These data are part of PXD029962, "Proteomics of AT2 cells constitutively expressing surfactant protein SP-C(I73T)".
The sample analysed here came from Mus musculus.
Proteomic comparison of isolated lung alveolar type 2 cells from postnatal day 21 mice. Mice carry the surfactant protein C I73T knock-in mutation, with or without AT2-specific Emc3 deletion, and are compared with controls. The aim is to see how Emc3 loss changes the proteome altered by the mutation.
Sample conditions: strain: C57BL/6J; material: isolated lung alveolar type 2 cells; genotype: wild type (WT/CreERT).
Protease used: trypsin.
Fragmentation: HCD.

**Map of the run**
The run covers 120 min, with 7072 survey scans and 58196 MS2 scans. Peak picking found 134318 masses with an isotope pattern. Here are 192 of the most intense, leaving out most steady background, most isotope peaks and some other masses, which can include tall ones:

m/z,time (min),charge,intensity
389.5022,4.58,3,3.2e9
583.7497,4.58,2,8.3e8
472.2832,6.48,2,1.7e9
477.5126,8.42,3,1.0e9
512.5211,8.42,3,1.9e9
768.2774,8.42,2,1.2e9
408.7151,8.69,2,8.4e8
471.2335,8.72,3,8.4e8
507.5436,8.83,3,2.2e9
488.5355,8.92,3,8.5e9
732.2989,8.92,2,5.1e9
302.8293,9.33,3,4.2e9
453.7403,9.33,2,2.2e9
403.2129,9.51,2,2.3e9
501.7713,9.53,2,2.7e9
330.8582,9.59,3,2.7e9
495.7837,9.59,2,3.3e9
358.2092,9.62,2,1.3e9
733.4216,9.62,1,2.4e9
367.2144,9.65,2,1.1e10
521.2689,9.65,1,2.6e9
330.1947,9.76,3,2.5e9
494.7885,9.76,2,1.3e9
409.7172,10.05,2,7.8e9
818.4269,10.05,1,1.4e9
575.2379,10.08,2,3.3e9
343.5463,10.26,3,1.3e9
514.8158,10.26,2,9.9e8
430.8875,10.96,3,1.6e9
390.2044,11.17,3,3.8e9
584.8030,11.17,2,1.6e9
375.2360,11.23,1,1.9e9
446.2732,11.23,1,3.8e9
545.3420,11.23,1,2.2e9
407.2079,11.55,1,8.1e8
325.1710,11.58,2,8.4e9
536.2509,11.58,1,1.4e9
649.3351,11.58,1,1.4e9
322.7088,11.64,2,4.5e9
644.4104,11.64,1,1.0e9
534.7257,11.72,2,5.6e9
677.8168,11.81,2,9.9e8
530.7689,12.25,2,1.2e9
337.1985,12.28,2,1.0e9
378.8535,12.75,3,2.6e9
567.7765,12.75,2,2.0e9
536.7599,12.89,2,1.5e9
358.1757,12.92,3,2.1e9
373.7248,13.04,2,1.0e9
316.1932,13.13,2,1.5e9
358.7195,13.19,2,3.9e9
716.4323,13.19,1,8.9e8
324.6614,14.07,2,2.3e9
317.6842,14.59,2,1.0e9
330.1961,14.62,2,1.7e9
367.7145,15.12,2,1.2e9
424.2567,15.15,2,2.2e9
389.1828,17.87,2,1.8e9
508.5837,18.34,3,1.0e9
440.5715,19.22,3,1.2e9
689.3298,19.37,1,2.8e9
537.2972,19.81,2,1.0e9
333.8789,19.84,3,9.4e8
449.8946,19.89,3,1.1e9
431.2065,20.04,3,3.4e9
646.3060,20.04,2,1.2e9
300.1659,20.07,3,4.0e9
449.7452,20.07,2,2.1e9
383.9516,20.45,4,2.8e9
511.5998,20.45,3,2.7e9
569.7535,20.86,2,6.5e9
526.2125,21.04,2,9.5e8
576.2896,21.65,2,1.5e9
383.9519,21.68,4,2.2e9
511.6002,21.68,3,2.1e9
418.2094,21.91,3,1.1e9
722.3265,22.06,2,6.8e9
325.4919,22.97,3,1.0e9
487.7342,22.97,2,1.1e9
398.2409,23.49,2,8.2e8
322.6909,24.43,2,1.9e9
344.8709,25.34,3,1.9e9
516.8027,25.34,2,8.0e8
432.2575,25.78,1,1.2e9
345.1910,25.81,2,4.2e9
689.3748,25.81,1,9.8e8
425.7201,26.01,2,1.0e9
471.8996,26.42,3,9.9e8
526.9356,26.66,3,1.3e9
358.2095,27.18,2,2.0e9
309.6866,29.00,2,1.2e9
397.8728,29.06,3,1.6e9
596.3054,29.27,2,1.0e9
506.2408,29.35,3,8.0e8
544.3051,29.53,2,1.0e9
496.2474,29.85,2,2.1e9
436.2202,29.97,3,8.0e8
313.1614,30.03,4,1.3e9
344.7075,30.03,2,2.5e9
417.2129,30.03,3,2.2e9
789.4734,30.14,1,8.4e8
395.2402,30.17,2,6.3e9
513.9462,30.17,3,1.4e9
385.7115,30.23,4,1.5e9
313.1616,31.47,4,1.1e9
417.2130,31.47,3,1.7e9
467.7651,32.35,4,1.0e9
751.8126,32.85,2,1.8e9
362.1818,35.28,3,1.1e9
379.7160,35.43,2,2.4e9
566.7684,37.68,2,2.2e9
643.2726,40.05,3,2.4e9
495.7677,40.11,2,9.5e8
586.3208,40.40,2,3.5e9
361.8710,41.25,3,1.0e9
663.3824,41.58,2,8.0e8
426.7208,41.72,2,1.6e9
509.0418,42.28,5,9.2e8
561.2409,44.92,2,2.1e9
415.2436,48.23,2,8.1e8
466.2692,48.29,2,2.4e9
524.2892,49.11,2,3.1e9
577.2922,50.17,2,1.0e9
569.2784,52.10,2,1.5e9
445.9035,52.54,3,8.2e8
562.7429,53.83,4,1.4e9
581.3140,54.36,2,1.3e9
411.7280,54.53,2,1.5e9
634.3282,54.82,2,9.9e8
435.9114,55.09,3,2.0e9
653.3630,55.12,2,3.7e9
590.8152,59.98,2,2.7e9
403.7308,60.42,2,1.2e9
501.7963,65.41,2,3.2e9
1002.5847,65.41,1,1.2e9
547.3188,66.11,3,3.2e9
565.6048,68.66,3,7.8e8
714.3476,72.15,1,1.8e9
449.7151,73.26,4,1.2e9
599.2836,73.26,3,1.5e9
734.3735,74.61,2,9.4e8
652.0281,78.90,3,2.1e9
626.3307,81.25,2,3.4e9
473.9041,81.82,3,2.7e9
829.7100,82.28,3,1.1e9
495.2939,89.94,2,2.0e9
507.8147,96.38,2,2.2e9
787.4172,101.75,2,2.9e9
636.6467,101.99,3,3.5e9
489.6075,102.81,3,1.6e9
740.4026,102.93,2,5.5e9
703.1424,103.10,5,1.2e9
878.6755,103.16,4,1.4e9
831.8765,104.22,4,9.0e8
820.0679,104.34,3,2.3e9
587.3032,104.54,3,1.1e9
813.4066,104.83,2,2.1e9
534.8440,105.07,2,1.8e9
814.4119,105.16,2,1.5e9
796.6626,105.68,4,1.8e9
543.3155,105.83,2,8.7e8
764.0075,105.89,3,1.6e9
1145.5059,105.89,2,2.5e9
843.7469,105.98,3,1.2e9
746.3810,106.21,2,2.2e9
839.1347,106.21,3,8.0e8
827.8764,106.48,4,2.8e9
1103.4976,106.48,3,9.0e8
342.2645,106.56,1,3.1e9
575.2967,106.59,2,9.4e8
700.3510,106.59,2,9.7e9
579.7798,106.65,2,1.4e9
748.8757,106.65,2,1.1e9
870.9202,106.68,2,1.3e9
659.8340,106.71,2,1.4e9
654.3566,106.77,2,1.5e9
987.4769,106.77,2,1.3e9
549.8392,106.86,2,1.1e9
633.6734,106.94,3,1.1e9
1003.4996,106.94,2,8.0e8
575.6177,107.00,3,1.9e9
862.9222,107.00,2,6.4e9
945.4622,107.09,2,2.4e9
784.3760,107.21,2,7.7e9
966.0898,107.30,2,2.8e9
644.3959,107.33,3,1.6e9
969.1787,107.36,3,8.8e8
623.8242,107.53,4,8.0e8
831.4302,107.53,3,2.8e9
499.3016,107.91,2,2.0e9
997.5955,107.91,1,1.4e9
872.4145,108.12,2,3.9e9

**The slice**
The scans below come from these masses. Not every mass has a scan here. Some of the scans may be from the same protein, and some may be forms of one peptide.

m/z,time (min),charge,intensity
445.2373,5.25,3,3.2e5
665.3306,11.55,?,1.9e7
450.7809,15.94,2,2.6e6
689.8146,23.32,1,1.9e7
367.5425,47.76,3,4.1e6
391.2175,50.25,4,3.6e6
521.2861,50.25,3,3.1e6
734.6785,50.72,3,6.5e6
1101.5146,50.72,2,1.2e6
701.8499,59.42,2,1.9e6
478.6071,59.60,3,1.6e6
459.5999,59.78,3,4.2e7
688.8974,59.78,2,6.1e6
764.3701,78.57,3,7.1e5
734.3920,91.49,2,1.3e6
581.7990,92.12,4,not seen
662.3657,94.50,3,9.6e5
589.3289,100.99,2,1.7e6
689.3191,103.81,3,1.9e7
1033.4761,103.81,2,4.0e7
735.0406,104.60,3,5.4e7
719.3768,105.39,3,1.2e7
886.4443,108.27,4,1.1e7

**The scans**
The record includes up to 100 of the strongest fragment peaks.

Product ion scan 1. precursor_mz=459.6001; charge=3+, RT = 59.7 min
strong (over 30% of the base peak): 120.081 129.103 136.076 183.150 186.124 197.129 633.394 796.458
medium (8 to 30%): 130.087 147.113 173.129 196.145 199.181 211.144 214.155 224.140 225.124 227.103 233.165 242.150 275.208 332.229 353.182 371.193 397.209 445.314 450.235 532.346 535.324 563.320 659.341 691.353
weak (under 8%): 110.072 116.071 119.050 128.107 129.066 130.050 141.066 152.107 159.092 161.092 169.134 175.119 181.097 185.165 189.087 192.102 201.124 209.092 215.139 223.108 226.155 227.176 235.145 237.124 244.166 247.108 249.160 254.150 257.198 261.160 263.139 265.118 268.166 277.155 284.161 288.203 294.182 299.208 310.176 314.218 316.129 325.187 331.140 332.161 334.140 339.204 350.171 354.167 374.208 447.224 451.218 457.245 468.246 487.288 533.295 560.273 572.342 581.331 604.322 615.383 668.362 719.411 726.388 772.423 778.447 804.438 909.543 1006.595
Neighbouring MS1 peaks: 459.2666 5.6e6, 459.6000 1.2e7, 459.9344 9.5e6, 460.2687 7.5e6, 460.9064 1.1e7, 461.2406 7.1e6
Ranked matches: {"QLEPIYTSLGKK": 0.99}
Source protein: Protein disulfide-isomerase A4 (Pdia4, P08003)
Annotation: imm Y 136.076, y1-18 129.103, internal PI-28 183.150, y7 796.458, internal GK 186.124, y6 633.394, y5 532.346, b3-18 353.182, y3 332.229, b2-18 224.140, b4-18 450.235, y1 147.113, b5-18 563.320, y4 445.314, y1-17 130.087, internal EP 227.103, internal PI 211.144, b2-17 225.124, b3 371.193, internal SL-28 173.129, a2 214.155, b2 242.150, y2 275.208, y7-18 778.447, internal SL 201.124, y8 909.543, internal EP-18 209.092, internal YT-28 237.124, internal LGK 299.208, b5 581.331, internal IY-28 249.160, internal YT 265.118, internal YT-18 247.108, b3-17 354.167, internal PIY 374.208, b4-17 451.218, y6-18 615.383, b6-18 726.388, internal TS-28 161.092, y2-18 257.198, internal TS 189.087, y3-18 314.218, b4 468.246, internal IY 277.155, y9 1006.595

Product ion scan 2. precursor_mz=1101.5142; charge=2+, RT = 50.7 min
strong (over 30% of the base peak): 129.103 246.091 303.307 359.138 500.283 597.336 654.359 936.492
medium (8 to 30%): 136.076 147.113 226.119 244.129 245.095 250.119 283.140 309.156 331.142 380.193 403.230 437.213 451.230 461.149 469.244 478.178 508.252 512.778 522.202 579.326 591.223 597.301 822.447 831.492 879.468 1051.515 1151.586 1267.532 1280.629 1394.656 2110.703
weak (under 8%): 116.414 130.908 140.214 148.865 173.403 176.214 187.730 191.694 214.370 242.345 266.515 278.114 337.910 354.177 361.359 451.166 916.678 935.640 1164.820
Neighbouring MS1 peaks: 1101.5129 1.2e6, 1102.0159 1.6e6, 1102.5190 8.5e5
Ranked matches: {"[Acetyl]-AMNYSAKDEVDGGPAGPPGGAAK": 0.99}
Source protein: Cell cycle control protein 50A (Tmem30a, Q8VEK0)
Annotation: y7 597.336, internal MN 246.091, b3 359.138, y8 654.359, y12 936.492, y6 500.283, y1-18 129.103, b4 522.202, b2 245.095, y10 822.447, internal PPGGAA 451.230, y5 403.230, y16 1394.656, y13 1051.515, y11 879.468, internal GGPA 283.140, internal GPPG 309.156, y1 147.113, internal KD 244.129, internal GPA 226.119, a3 331.142, b5-18 591.223, internal NY-28 250.119, internal PPGGA 380.193, imm Y 136.076, internal NY 278.114, internal PGGAA 354.177

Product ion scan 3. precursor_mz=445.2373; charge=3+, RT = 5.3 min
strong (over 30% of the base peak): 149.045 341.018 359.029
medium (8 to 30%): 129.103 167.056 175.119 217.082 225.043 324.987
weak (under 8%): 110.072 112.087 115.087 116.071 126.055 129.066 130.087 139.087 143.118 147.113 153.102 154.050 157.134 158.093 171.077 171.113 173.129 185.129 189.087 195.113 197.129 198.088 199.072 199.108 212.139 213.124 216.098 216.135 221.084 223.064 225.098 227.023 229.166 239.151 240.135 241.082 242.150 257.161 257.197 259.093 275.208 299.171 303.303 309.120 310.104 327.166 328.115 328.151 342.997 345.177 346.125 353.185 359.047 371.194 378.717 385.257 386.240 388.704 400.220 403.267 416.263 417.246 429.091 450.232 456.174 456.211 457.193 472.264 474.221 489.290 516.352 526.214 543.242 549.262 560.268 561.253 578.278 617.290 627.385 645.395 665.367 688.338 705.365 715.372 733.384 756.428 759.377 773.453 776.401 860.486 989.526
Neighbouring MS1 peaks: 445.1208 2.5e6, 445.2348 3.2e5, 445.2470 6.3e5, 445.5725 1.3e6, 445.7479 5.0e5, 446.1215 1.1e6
Ranked matches: {"KSEESQEIQKK": 0.90}
Source protein: Rho-associated protein kinase 2 (Rock2, P70336)
Annotation: y1-18 129.103, y2 275.208, y4 516.352, y3-17 386.240, y1-17 130.087, y1 147.113, y5 645.395, y3-18 385.257, y3 403.267, b4 474.221, b5 561.253, y6-17 756.428, b2 216.135, y7 860.486, b3-17 328.151, b5-18 543.242, y8 989.526, y2-18 257.197, b4-18 456.211, b3 345.177, b3-18 327.166, b4-17 457.193, y5-18 627.385, b2-17 199.108, y6 773.453, y6-17(2+) 378.717

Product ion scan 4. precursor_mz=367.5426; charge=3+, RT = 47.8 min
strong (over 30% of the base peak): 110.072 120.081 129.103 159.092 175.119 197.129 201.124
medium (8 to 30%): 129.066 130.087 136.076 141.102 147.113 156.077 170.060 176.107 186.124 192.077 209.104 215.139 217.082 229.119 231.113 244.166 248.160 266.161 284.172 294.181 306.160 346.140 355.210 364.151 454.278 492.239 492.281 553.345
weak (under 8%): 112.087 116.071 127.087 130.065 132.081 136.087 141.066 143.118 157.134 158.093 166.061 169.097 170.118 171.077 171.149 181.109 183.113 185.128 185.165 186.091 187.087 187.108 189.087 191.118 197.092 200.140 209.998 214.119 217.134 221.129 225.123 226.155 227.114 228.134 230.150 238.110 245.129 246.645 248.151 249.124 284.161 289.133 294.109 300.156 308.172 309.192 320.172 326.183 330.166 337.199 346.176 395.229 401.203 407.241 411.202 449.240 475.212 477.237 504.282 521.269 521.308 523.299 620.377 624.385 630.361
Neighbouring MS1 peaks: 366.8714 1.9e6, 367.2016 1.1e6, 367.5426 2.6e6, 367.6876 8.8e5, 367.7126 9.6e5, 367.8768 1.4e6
Ranked matches: {"FTDLAVVAHK": 0.99}
Source protein: Inward rectifier potassium channel 13 (Kcnj13, P86046)
Annotation: imm F 120.081, imm H 110.072, y1-18 129.103, y2 284.172, y4 454.278, y1 147.113, y1-17 130.087, y3 355.210, y2-18 266.161, b3 364.151, y5 553.345, b3-18 346.140, b2-18 231.113, internal VAH 308.172, internal TDL 330.166, y6 624.385, a2 221.129, internal DLA 300.156, internal TDLA 401.203, b2 249.124, a4 449.240, internal VVAH 407.241, y3-18 337.199, b4 477.237

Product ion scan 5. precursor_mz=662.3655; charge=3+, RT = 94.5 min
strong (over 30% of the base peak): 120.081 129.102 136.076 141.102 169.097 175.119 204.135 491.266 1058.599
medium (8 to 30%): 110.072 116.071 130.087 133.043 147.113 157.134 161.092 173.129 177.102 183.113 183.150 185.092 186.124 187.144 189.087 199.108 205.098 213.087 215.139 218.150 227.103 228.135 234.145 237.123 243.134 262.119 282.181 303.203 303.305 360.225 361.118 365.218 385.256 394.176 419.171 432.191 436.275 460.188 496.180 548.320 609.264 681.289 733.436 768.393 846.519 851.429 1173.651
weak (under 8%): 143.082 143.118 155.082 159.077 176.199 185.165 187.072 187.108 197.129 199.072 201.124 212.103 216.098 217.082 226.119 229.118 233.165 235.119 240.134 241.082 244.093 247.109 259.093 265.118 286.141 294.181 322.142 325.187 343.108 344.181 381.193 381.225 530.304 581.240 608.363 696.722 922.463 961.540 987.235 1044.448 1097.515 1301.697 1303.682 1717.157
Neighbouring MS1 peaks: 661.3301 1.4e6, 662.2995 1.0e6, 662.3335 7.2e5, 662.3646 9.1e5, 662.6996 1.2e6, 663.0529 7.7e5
Ranked matches: {"STPAITLENPDIK[Carbamidomethyl]YPLR": 0.90}
Source protein: NADH-cytochrome b5 reductase 3 (Cyb5r3, Q9DCN2)
Annotation: y1 175.119, y8 1058.599, imm Y 136.076, y4 548.320, y3 385.256, y6 846.519, y5 733.436, a2 161.092, b2 189.087, b3 286.141, y10 1301.697, y7 961.540

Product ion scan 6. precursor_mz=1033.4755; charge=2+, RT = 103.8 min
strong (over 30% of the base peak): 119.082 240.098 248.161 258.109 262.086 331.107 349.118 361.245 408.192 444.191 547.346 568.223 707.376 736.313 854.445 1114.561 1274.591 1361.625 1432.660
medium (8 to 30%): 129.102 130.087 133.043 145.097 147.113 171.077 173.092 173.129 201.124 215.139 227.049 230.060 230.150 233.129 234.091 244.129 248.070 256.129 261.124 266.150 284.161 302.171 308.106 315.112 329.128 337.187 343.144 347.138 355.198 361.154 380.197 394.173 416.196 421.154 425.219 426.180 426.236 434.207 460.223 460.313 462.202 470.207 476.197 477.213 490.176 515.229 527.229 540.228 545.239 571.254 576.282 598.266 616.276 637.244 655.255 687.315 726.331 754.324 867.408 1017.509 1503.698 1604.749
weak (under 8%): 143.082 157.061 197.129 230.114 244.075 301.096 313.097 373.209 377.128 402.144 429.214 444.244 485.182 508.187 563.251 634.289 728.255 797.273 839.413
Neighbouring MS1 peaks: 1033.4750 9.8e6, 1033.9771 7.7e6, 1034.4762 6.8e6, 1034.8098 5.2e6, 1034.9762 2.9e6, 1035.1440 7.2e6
Ranked matches: {"TC[Carbamidomethyl]SLTAASC[Carbamidomethyl]PYFC[Carbamidomethyl]SVLTK": 0.99}
Source protein: Ribonuclease inhibitor (Rnh1, Q91VI7)
Annotation: y9 1114.561, b2 262.086, b3-18 331.107, b3 349.118, y6 707.376, b4-18 444.191, internal C[Carbamidomethyl]PYF 568.223, y11 1361.625, y7 854.445, y10 1274.591, y5 547.346, internal PYF 408.192, y12 1432.660, y3 361.245, y2 248.161, internal C[Carbamidomethyl]S 248.070, imm C(cam) 133.043, internal PY 261.124, internal PY-28 233.129, internal C[Carbamidomethyl]SL-18 343.144, internal C[Carbamidomethyl]PY 421.154, internal SLT-18 284.161, y13 1503.698, internal PYFC[Carbamidomethyl]S 655.255, b6-18 616.276, internal PYFC[Carbamidomethyl]SV 754.324, a2 234.091, internal SLT 302.171, y4 460.313, y1-18 129.102, internal C[Carbamidomethyl]SV 347.138, internal C[Carbamidomethyl]SL 361.154, b4 462.202, internal TA 173.092, internal TA-28 145.097, y1-17 130.087, internal SL-28 173.129, b5-18 545.239, internal LT 215.139, internal SL 201.124, y14 1604.749, internal C[Carbamidomethyl]SV-18 329.128, y1 147.113, internal C[Carbamidomethyl]S-18 230.060, a4 434.207, b7-18 687.315, internal FC[Carbamidomethyl] 308.106, y8 1017.509, internal C[Carbamidomethyl]SVL 460.223, y2-18 230.150, internal TAA 244.129, b2-18 244.075, internal SLTA 373.209, internal SC[Carbamidomethyl]PY 508.187, b6 634.289, internal AAS 230.114, b5 563.251, internal AA 143.082, internal LT-18 197.129

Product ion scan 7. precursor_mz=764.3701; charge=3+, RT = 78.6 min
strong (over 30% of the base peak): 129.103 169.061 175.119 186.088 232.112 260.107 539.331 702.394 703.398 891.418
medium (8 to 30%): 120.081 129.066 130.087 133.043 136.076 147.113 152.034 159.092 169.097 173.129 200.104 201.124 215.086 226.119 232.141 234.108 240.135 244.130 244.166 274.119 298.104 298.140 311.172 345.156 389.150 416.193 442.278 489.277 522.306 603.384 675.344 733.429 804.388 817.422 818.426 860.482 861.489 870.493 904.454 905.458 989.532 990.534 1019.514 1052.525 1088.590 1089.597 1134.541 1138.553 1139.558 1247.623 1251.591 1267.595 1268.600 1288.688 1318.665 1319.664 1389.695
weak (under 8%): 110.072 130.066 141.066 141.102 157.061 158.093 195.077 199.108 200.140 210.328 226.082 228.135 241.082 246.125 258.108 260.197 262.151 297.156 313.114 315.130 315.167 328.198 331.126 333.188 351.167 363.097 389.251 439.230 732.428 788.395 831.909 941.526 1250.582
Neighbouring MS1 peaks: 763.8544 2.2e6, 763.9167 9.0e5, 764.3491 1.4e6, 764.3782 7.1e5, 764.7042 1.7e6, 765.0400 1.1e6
Ranked matches: {"GQENSLSWAALDKSEGEGVASR": 0.99}
Source protein: 5'-3' exoribonuclease 1 (Xrn1, P97789)
Annotation: y9 891.418, y1 175.119, b2-17 169.061, b2 186.088, y11 1134.541, y10 1019.514, b11-18 1139.558, imm W 159.092, y5 489.277, y7 675.344, y13 isotope 1319.664, y13 1318.665, y8 804.388, y14 1389.695, internal SWA 345.156, y12 1247.623, internal SWAA 416.193, b3-17 298.104, internal ENS 331.126, y16(2+) 831.909, a2 158.093, b3 315.130, y3 333.188, internal GVA 228.135, y15(2+) 788.395, y2 262.151, internal NSL 315.167, internal NSL-18 297.156, internal ENS-18 313.114

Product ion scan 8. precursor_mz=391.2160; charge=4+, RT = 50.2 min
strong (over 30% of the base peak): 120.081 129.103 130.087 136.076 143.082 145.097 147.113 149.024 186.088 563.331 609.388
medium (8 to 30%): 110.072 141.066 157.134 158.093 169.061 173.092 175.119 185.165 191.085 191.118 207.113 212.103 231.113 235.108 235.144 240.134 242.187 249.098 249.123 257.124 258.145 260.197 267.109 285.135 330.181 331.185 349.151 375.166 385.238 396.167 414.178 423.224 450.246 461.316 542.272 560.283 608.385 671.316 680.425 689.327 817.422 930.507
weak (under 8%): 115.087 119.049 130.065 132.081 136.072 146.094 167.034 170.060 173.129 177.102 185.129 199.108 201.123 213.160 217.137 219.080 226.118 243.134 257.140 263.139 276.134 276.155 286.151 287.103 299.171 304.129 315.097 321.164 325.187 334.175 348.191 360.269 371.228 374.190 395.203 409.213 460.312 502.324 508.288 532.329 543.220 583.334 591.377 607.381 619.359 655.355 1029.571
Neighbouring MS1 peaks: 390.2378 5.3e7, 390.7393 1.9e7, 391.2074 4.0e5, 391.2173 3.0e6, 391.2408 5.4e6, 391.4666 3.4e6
Ranked matches: {"IANAYVIKEHFEK": 0.99}
Source protein: Regulator of microtubule dynamics protein 1 (Rmdn1, Q9DCV4)
Annotation: imm Y 136.076, y1-18 129.103, imm F 120.081, y1 147.113, y1-17 130.087, y6 817.422, imm H 110.072, a2 157.134, y5 689.327, y4 560.283, y7 930.507, y2-18 258.145, y5-18 671.316, y3 423.224, internal ANA 257.124, internal EHF-18 396.167, internal EHF 414.178, y4-18 542.272, internal NAY 349.151, y8 1029.571, b3 299.171, b2 185.129, internal KEH 395.203, internal AYV 334.175, y2 276.155, internal EHFE 543.220, internal IKEH 508.288, internal IKE 371.228, y6(2+) 409.213

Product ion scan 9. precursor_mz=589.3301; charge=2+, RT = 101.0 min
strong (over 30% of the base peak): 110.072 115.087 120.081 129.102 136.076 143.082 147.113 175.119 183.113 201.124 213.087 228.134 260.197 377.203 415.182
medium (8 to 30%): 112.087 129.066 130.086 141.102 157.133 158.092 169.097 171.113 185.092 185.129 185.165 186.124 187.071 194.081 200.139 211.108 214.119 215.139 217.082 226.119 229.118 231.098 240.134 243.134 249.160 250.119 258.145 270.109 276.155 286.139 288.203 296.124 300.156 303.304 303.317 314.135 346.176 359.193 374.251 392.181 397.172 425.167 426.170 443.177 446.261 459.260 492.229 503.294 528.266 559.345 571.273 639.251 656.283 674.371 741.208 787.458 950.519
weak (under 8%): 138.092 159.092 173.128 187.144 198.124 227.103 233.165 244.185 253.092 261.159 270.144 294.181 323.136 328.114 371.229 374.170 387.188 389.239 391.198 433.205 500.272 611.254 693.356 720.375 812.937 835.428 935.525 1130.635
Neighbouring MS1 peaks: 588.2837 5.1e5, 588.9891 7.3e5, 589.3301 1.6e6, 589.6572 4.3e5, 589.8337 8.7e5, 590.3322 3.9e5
Ranked matches: {"LNYLDIGEIK": 0.99}
Source protein: Doublecortin domain-containing protein 2 (Dcdc2, Q5DU00)
Annotation: y1-18 129.102, imm Y 136.076, b2 228.134, y1 147.113, y2 260.197, internal DIGE 415.182, y6 674.371, b2-17 211.108, y7 787.458, y4 446.261, y1-17 130.086, y5 559.345, internal IGE 300.156, internal YLD 392.181, y8 950.519, internal DIG 286.139, a2 200.139, b3 391.198, y3-18 371.229, y3 389.239, b3-17 374.170

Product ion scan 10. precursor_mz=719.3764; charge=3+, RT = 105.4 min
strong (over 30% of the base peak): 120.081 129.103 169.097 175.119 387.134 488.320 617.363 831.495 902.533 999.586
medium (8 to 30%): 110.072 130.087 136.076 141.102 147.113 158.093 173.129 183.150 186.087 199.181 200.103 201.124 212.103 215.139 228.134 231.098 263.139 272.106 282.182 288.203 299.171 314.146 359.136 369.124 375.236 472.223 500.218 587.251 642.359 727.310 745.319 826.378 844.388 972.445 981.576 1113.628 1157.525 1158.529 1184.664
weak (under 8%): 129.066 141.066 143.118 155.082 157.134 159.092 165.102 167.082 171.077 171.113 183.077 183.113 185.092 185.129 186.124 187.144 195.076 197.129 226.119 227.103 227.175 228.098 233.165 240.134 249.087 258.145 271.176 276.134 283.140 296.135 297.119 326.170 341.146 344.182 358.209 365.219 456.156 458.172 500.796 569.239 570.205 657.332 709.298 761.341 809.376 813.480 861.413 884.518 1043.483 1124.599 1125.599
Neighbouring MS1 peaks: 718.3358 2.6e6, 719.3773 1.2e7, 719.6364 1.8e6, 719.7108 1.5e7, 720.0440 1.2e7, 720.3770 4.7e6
Ranked matches: {"C[Pyro-carbamidomethyl]KDISSAVQANPALTELSLR": 0.75, "none of these": 0.25}
Source protein: Ribonuclease inhibitor (Rnh1, Q91VI7), if the peptide is right
Annotation: y9 999.586, y7 831.495, y4 488.320, y1 175.119, y8 902.533, y5 617.363, b3 387.134, internal PA 169.097, b4 500.218, internal PA-28 141.102, b7 745.319, b11 isotope 1158.529, b8 844.388, b2 272.106, internal IS 201.124, b11 1157.525, y3 375.236, internal VQ 228.134, y10 1113.628, b9 972.445, b7-18 727.310, a4 472.223, internal AN 186.087, internal QAN 314.146, y2 288.203, y11 1184.664, b5 587.251, internal NP 212.103, internal IS-28 173.129, internal LT 215.139, y1-17 158.093, internal AVQ 299.171, b3-18 369.124, internal TE 231.098, b8-18 826.378, a3 359.136, internal PAL 282.182, internal QA 200.103, y9-18 981.576, b10 1043.483, internal LT-18 197.129, internal LTE 344.182, y2-17 271.176, y3-17 358.209, internal AV-28 143.118, internal ANP 283.140, internal IS-18 183.113, b5-18 569.239, internal AL 185.129, internal LTE-18 326.170, internal AL-28 157.134, internal SAV 258.145, y7-18 813.480, internal LT-28 187.144, internal AV 171.113, internal SAV-18 240.134, y8-18 884.518

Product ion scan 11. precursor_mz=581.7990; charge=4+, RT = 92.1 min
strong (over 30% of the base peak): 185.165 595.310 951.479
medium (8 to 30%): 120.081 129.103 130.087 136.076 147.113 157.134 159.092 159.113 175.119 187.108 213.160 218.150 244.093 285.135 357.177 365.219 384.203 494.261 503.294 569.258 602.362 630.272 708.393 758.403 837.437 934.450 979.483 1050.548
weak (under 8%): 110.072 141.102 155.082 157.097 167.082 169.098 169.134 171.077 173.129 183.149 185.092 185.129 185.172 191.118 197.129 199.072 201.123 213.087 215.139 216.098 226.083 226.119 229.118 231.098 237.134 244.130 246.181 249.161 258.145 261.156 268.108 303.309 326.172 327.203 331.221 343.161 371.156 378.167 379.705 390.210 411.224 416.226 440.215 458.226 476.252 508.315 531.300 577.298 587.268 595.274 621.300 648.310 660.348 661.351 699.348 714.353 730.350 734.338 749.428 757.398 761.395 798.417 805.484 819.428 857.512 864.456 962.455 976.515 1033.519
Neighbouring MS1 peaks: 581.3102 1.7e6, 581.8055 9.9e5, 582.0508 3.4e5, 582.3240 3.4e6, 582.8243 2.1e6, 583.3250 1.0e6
Ranked matches: {"FHVMDVQGSTEASAIKDYVVK": 0.90}
Source protein: Protein disulfide-isomerase A4 (Pdia4, P08003)
Annotation: y1-18 129.103, imm F 120.081, y1 147.113, imm Y 136.076, b5 630.272, b2 285.135, y1-17 130.087, b3 384.203, y15(2+) 798.417, imm H 110.072, y2 246.181, precursor-18(4+) 577.298, y3(2+) 173.129, y4 508.315
Likely also present: SVAFPPFPSGR, charge 2, m/z 581.31; its peaks: y1 175.119, b2 187.108, b3 258.145, y4 416.226, y6 660.348, y7 757.398

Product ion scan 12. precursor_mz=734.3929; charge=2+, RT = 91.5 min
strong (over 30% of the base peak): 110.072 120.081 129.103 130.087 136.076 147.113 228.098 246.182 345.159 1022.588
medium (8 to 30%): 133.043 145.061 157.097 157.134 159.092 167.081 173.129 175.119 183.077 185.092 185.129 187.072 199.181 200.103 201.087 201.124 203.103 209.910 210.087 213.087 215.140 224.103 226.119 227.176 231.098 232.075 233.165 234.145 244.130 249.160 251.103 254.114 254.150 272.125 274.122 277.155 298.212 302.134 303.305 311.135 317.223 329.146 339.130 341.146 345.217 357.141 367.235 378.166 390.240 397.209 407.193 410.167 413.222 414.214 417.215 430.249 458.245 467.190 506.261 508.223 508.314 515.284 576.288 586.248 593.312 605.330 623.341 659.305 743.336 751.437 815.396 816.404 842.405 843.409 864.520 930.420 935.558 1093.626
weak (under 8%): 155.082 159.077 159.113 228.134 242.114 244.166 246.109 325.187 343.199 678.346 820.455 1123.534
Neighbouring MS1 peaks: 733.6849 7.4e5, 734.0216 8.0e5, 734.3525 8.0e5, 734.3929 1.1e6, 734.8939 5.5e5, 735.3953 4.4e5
Against scan 11, this peptide measures about 856.40 Da lighter. Recurring here: that scan's y1, y2 and y4.
Ranked matches: {"GSTEASAIKDYVVK": 0.99}
Source protein: Protein disulfide-isomerase A4 (Pdia4, P08003)
Annotation: y1-18 129.103, imm Y 136.076, y1 147.113, y1-17 130.087, y2 246.182, b3-18 228.098, y9 1022.588, y10 1093.626, b9-18(2+) 414.214, y6 751.437, internal KDYV 506.261, y5-18 605.330, y4 508.314, y7 864.520, y5 623.341, b4-18 357.141, b2 145.061, internal TEA 302.134, internal DYV 378.166, y8 935.558, internal KDY 407.193, b7-18 586.248, b11 1123.534, internal ASAI 343.199, b3 246.109

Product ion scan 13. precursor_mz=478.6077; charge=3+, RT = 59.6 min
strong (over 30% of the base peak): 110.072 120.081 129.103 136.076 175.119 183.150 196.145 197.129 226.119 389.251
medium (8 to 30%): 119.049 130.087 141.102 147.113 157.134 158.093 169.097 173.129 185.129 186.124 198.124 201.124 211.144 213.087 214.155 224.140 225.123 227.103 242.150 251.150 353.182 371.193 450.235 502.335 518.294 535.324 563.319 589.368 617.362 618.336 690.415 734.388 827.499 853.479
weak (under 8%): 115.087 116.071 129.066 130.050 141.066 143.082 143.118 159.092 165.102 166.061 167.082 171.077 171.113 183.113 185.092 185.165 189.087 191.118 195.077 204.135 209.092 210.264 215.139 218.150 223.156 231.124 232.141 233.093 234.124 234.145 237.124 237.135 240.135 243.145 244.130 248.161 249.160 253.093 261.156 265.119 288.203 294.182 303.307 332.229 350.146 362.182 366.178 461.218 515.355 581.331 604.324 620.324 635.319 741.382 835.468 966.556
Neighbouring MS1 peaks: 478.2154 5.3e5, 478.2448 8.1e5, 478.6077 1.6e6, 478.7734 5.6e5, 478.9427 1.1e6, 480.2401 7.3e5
Against scan 1, the neutral mass is about 57.02 Da heavier. The peaks in common include scan 1's b2, b3, b5 and y1. Shifted by that mass: that scan's y2 to 332.229, y3 to 389.251, y4 to 502.335, y5 to 589.368, y6 to 690.415.
Ranked matches: {"QLEPIYTSLGK[Carbamidomethyl]K": 0.75, "none of these": 0.25}
Source protein: Protein disulfide-isomerase A4 (Pdia4, P08003), if the peptide is right
Annotation: imm Y 136.076, y1-18 129.103, y3 389.251, y6 690.415, y5 589.368, y1 147.113, y7 853.479, b5-18 563.319, b2-18 224.140, y1-17 130.087, b3-18 353.182, b2 242.150, b2-17 225.123, b3 371.193, b4-18 450.235, a2 214.155, y4 502.335, y2 332.229, y7-18 835.468, b5 581.331, y8 966.556

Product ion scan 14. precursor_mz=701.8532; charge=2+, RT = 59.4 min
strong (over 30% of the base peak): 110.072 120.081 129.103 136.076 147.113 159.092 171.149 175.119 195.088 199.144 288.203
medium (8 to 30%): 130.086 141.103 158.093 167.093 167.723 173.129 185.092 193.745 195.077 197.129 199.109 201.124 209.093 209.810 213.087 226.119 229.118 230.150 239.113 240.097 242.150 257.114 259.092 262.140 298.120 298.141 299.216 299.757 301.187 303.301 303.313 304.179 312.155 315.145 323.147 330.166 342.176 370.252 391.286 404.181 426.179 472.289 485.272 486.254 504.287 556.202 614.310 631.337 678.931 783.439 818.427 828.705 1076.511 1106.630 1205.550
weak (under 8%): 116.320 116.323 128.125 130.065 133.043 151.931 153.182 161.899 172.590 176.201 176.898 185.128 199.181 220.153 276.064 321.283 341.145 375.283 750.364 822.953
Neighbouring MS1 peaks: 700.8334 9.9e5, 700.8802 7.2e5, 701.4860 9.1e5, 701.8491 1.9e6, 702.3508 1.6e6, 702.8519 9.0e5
Ranked matches: no reliable match

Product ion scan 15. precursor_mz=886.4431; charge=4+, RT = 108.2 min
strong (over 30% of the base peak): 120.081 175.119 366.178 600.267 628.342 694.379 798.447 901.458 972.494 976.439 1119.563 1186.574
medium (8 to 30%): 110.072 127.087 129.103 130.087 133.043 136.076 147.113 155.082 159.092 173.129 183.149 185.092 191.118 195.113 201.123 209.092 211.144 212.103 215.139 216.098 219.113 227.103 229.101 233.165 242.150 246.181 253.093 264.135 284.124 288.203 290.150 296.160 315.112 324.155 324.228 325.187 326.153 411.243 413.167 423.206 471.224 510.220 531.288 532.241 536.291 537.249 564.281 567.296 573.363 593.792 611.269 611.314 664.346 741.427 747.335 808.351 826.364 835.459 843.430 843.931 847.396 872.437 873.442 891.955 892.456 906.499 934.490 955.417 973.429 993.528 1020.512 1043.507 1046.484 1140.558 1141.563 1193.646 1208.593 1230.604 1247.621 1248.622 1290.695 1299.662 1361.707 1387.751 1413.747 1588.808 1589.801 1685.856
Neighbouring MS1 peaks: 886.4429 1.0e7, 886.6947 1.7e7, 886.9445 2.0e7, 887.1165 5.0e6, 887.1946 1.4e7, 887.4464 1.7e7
Ranked matches: {"DHLPTPGEEPLILMC[Carbamidomethyl]GPPPMIQFAC[Carbamidomethyl]LPNLER": 0.99}
Source protein: NADH-cytochrome b5 reductase 3 (Cyb5r3, Q9DCN2)
Annotation: imm F 120.081, y5 628.342, y7 901.458, y9 1119.563, y8 972.494, b11 1186.574, b9 976.439, y1 175.119, b3 366.178, internal PGEE 413.167, b2 253.093, y14(2+) isotope 843.931, y6 741.427, y10 isotope 1248.622, b12 1299.662, y10 1247.621, b5 564.281, imm C(cam) 133.043, internal PGE 284.124, y15(2+) isotope 892.456, internal PGEEP 510.220, y14(2+) 843.430, internal PPPMI 536.291, b10(2+) 537.249, y15(2+) 891.955, y14 1685.856, imm H 110.072, y13 isotope 1589.801, internal LPN 325.187, b8 847.396, internal C[Carbamidomethyl]GP 315.112, internal PPPM 423.206, y4 531.288, internal PTP 296.160, internal PPPMIQ 664.346, internal PTPGEE 611.269, b11(2+) 593.792, y13 1588.808, y10-17 1230.604, internal PPMIQ 567.296, y5-17 611.314, internal PLI 324.228, internal PPM 326.153

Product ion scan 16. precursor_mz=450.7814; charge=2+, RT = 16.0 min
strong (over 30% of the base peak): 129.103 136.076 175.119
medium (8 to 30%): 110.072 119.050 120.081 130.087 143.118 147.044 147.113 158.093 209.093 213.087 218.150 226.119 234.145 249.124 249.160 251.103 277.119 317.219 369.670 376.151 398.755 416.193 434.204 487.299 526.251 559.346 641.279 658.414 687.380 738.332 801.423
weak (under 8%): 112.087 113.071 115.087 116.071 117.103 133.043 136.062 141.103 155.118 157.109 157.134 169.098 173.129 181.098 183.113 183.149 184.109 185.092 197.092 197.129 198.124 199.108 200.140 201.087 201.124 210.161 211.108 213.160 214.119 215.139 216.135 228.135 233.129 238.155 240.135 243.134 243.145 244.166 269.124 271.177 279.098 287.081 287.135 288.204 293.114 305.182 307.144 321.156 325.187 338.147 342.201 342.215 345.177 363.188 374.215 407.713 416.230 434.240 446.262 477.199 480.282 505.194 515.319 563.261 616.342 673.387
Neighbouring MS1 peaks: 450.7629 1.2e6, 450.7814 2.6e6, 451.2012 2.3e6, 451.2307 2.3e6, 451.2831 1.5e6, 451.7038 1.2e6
Ranked matches: {"NKVLEVAK": 0.90}
Source protein: Protein disulfide-isomerase A4 (Pdia4, P08003)
Annotation: y1-18 129.103, y1-17 130.087, y1 147.113, y5 559.346, y6 658.414, y2 218.150, b2-17 226.119, y3 317.219, b2 243.145, y2-17 201.124, y2-18 200.140, b3 342.215, b3-17 325.187, y4 446.262
Likely also present: VNAELQAR, charge 2, m/z 450.75; its peaks: y1 175.119, b2 214.119, y3 374.215, y4 487.299, y5 616.342, y6 687.380, y7 801.423

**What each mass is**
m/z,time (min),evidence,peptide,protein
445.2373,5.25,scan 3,KSEESQEIQKK,Rock2
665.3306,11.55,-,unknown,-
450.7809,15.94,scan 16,NKVLEVAK,Pdia4
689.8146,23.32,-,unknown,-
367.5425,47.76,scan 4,FTDLAVVAHK,Kcnj13
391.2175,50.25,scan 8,IANAYVIKEHFEK,Rmdn1
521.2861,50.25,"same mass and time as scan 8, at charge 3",IANAYVIKEHFEK,Rmdn1
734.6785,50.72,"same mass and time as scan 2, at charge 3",[Acetyl]-AMNYSAKDEVDGGPAGPPGGAAK,Tmem30a
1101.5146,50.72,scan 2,[Acetyl]-AMNYSAKDEVDGGPAGPPGGAAK,Tmem30a
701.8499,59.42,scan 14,unknown,-
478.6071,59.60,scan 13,QLEPIYTSLGK[Carbamidomethyl]K (uncertain),"Pdia4, if the peptide is right"
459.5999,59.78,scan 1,QLEPIYTSLGKK,Pdia4
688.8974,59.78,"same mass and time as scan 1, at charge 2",QLEPIYTSLGKK,Pdia4
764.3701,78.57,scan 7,GQENSLSWAALDKSEGEGVASR,Xrn1
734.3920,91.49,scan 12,GSTEASAIKDYVVK,Pdia4
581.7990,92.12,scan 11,FHVMDVQGSTEASAIKDYVVK,Pdia4
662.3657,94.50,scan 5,STPAITLENPDIK[Carbamidomethyl]YPLR,Cyb5r3
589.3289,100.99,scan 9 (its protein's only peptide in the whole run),LNYLDIGEIK,Dcdc2 (rests on one peptide)
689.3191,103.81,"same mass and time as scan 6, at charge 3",TC[Carbamidomethyl]SLTAASC[Carbamidomethyl]PYFC[Carbamidomethyl]SVLTK,Rnh1
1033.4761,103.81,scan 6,TC[Carbamidomethyl]SLTAASC[Carbamidomethyl]PYFC[Carbamidomethyl]SVLTK,Rnh1
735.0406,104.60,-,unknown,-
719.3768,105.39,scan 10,C[Pyro-carbamidomethyl]KDISSAVQANPALTELSLR (uncertain),"Rnh1, if the peptide is right"
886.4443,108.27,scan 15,DHLPTPGEEPLILMC[Carbamidomethyl]GPPPMIQFAC[Carbamidomethyl]LPNLER,Cyb5r3

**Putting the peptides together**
- Scans 1, 11, 12 and 16: 4 peptides of Protein disulfide-isomerase A4 (Pdia4, P08003). These scans cover residues 364-384, 429-436 and 553-564 of its 638 residues. Scan 13 may belong here too.
- Scans 5 and 15: 2 peptides of NADH-cytochrome b5 reductase 3 (Cyb5r3, Q9DCN2). These scans cover residues 30-46 and 260-290 of its 301 residues.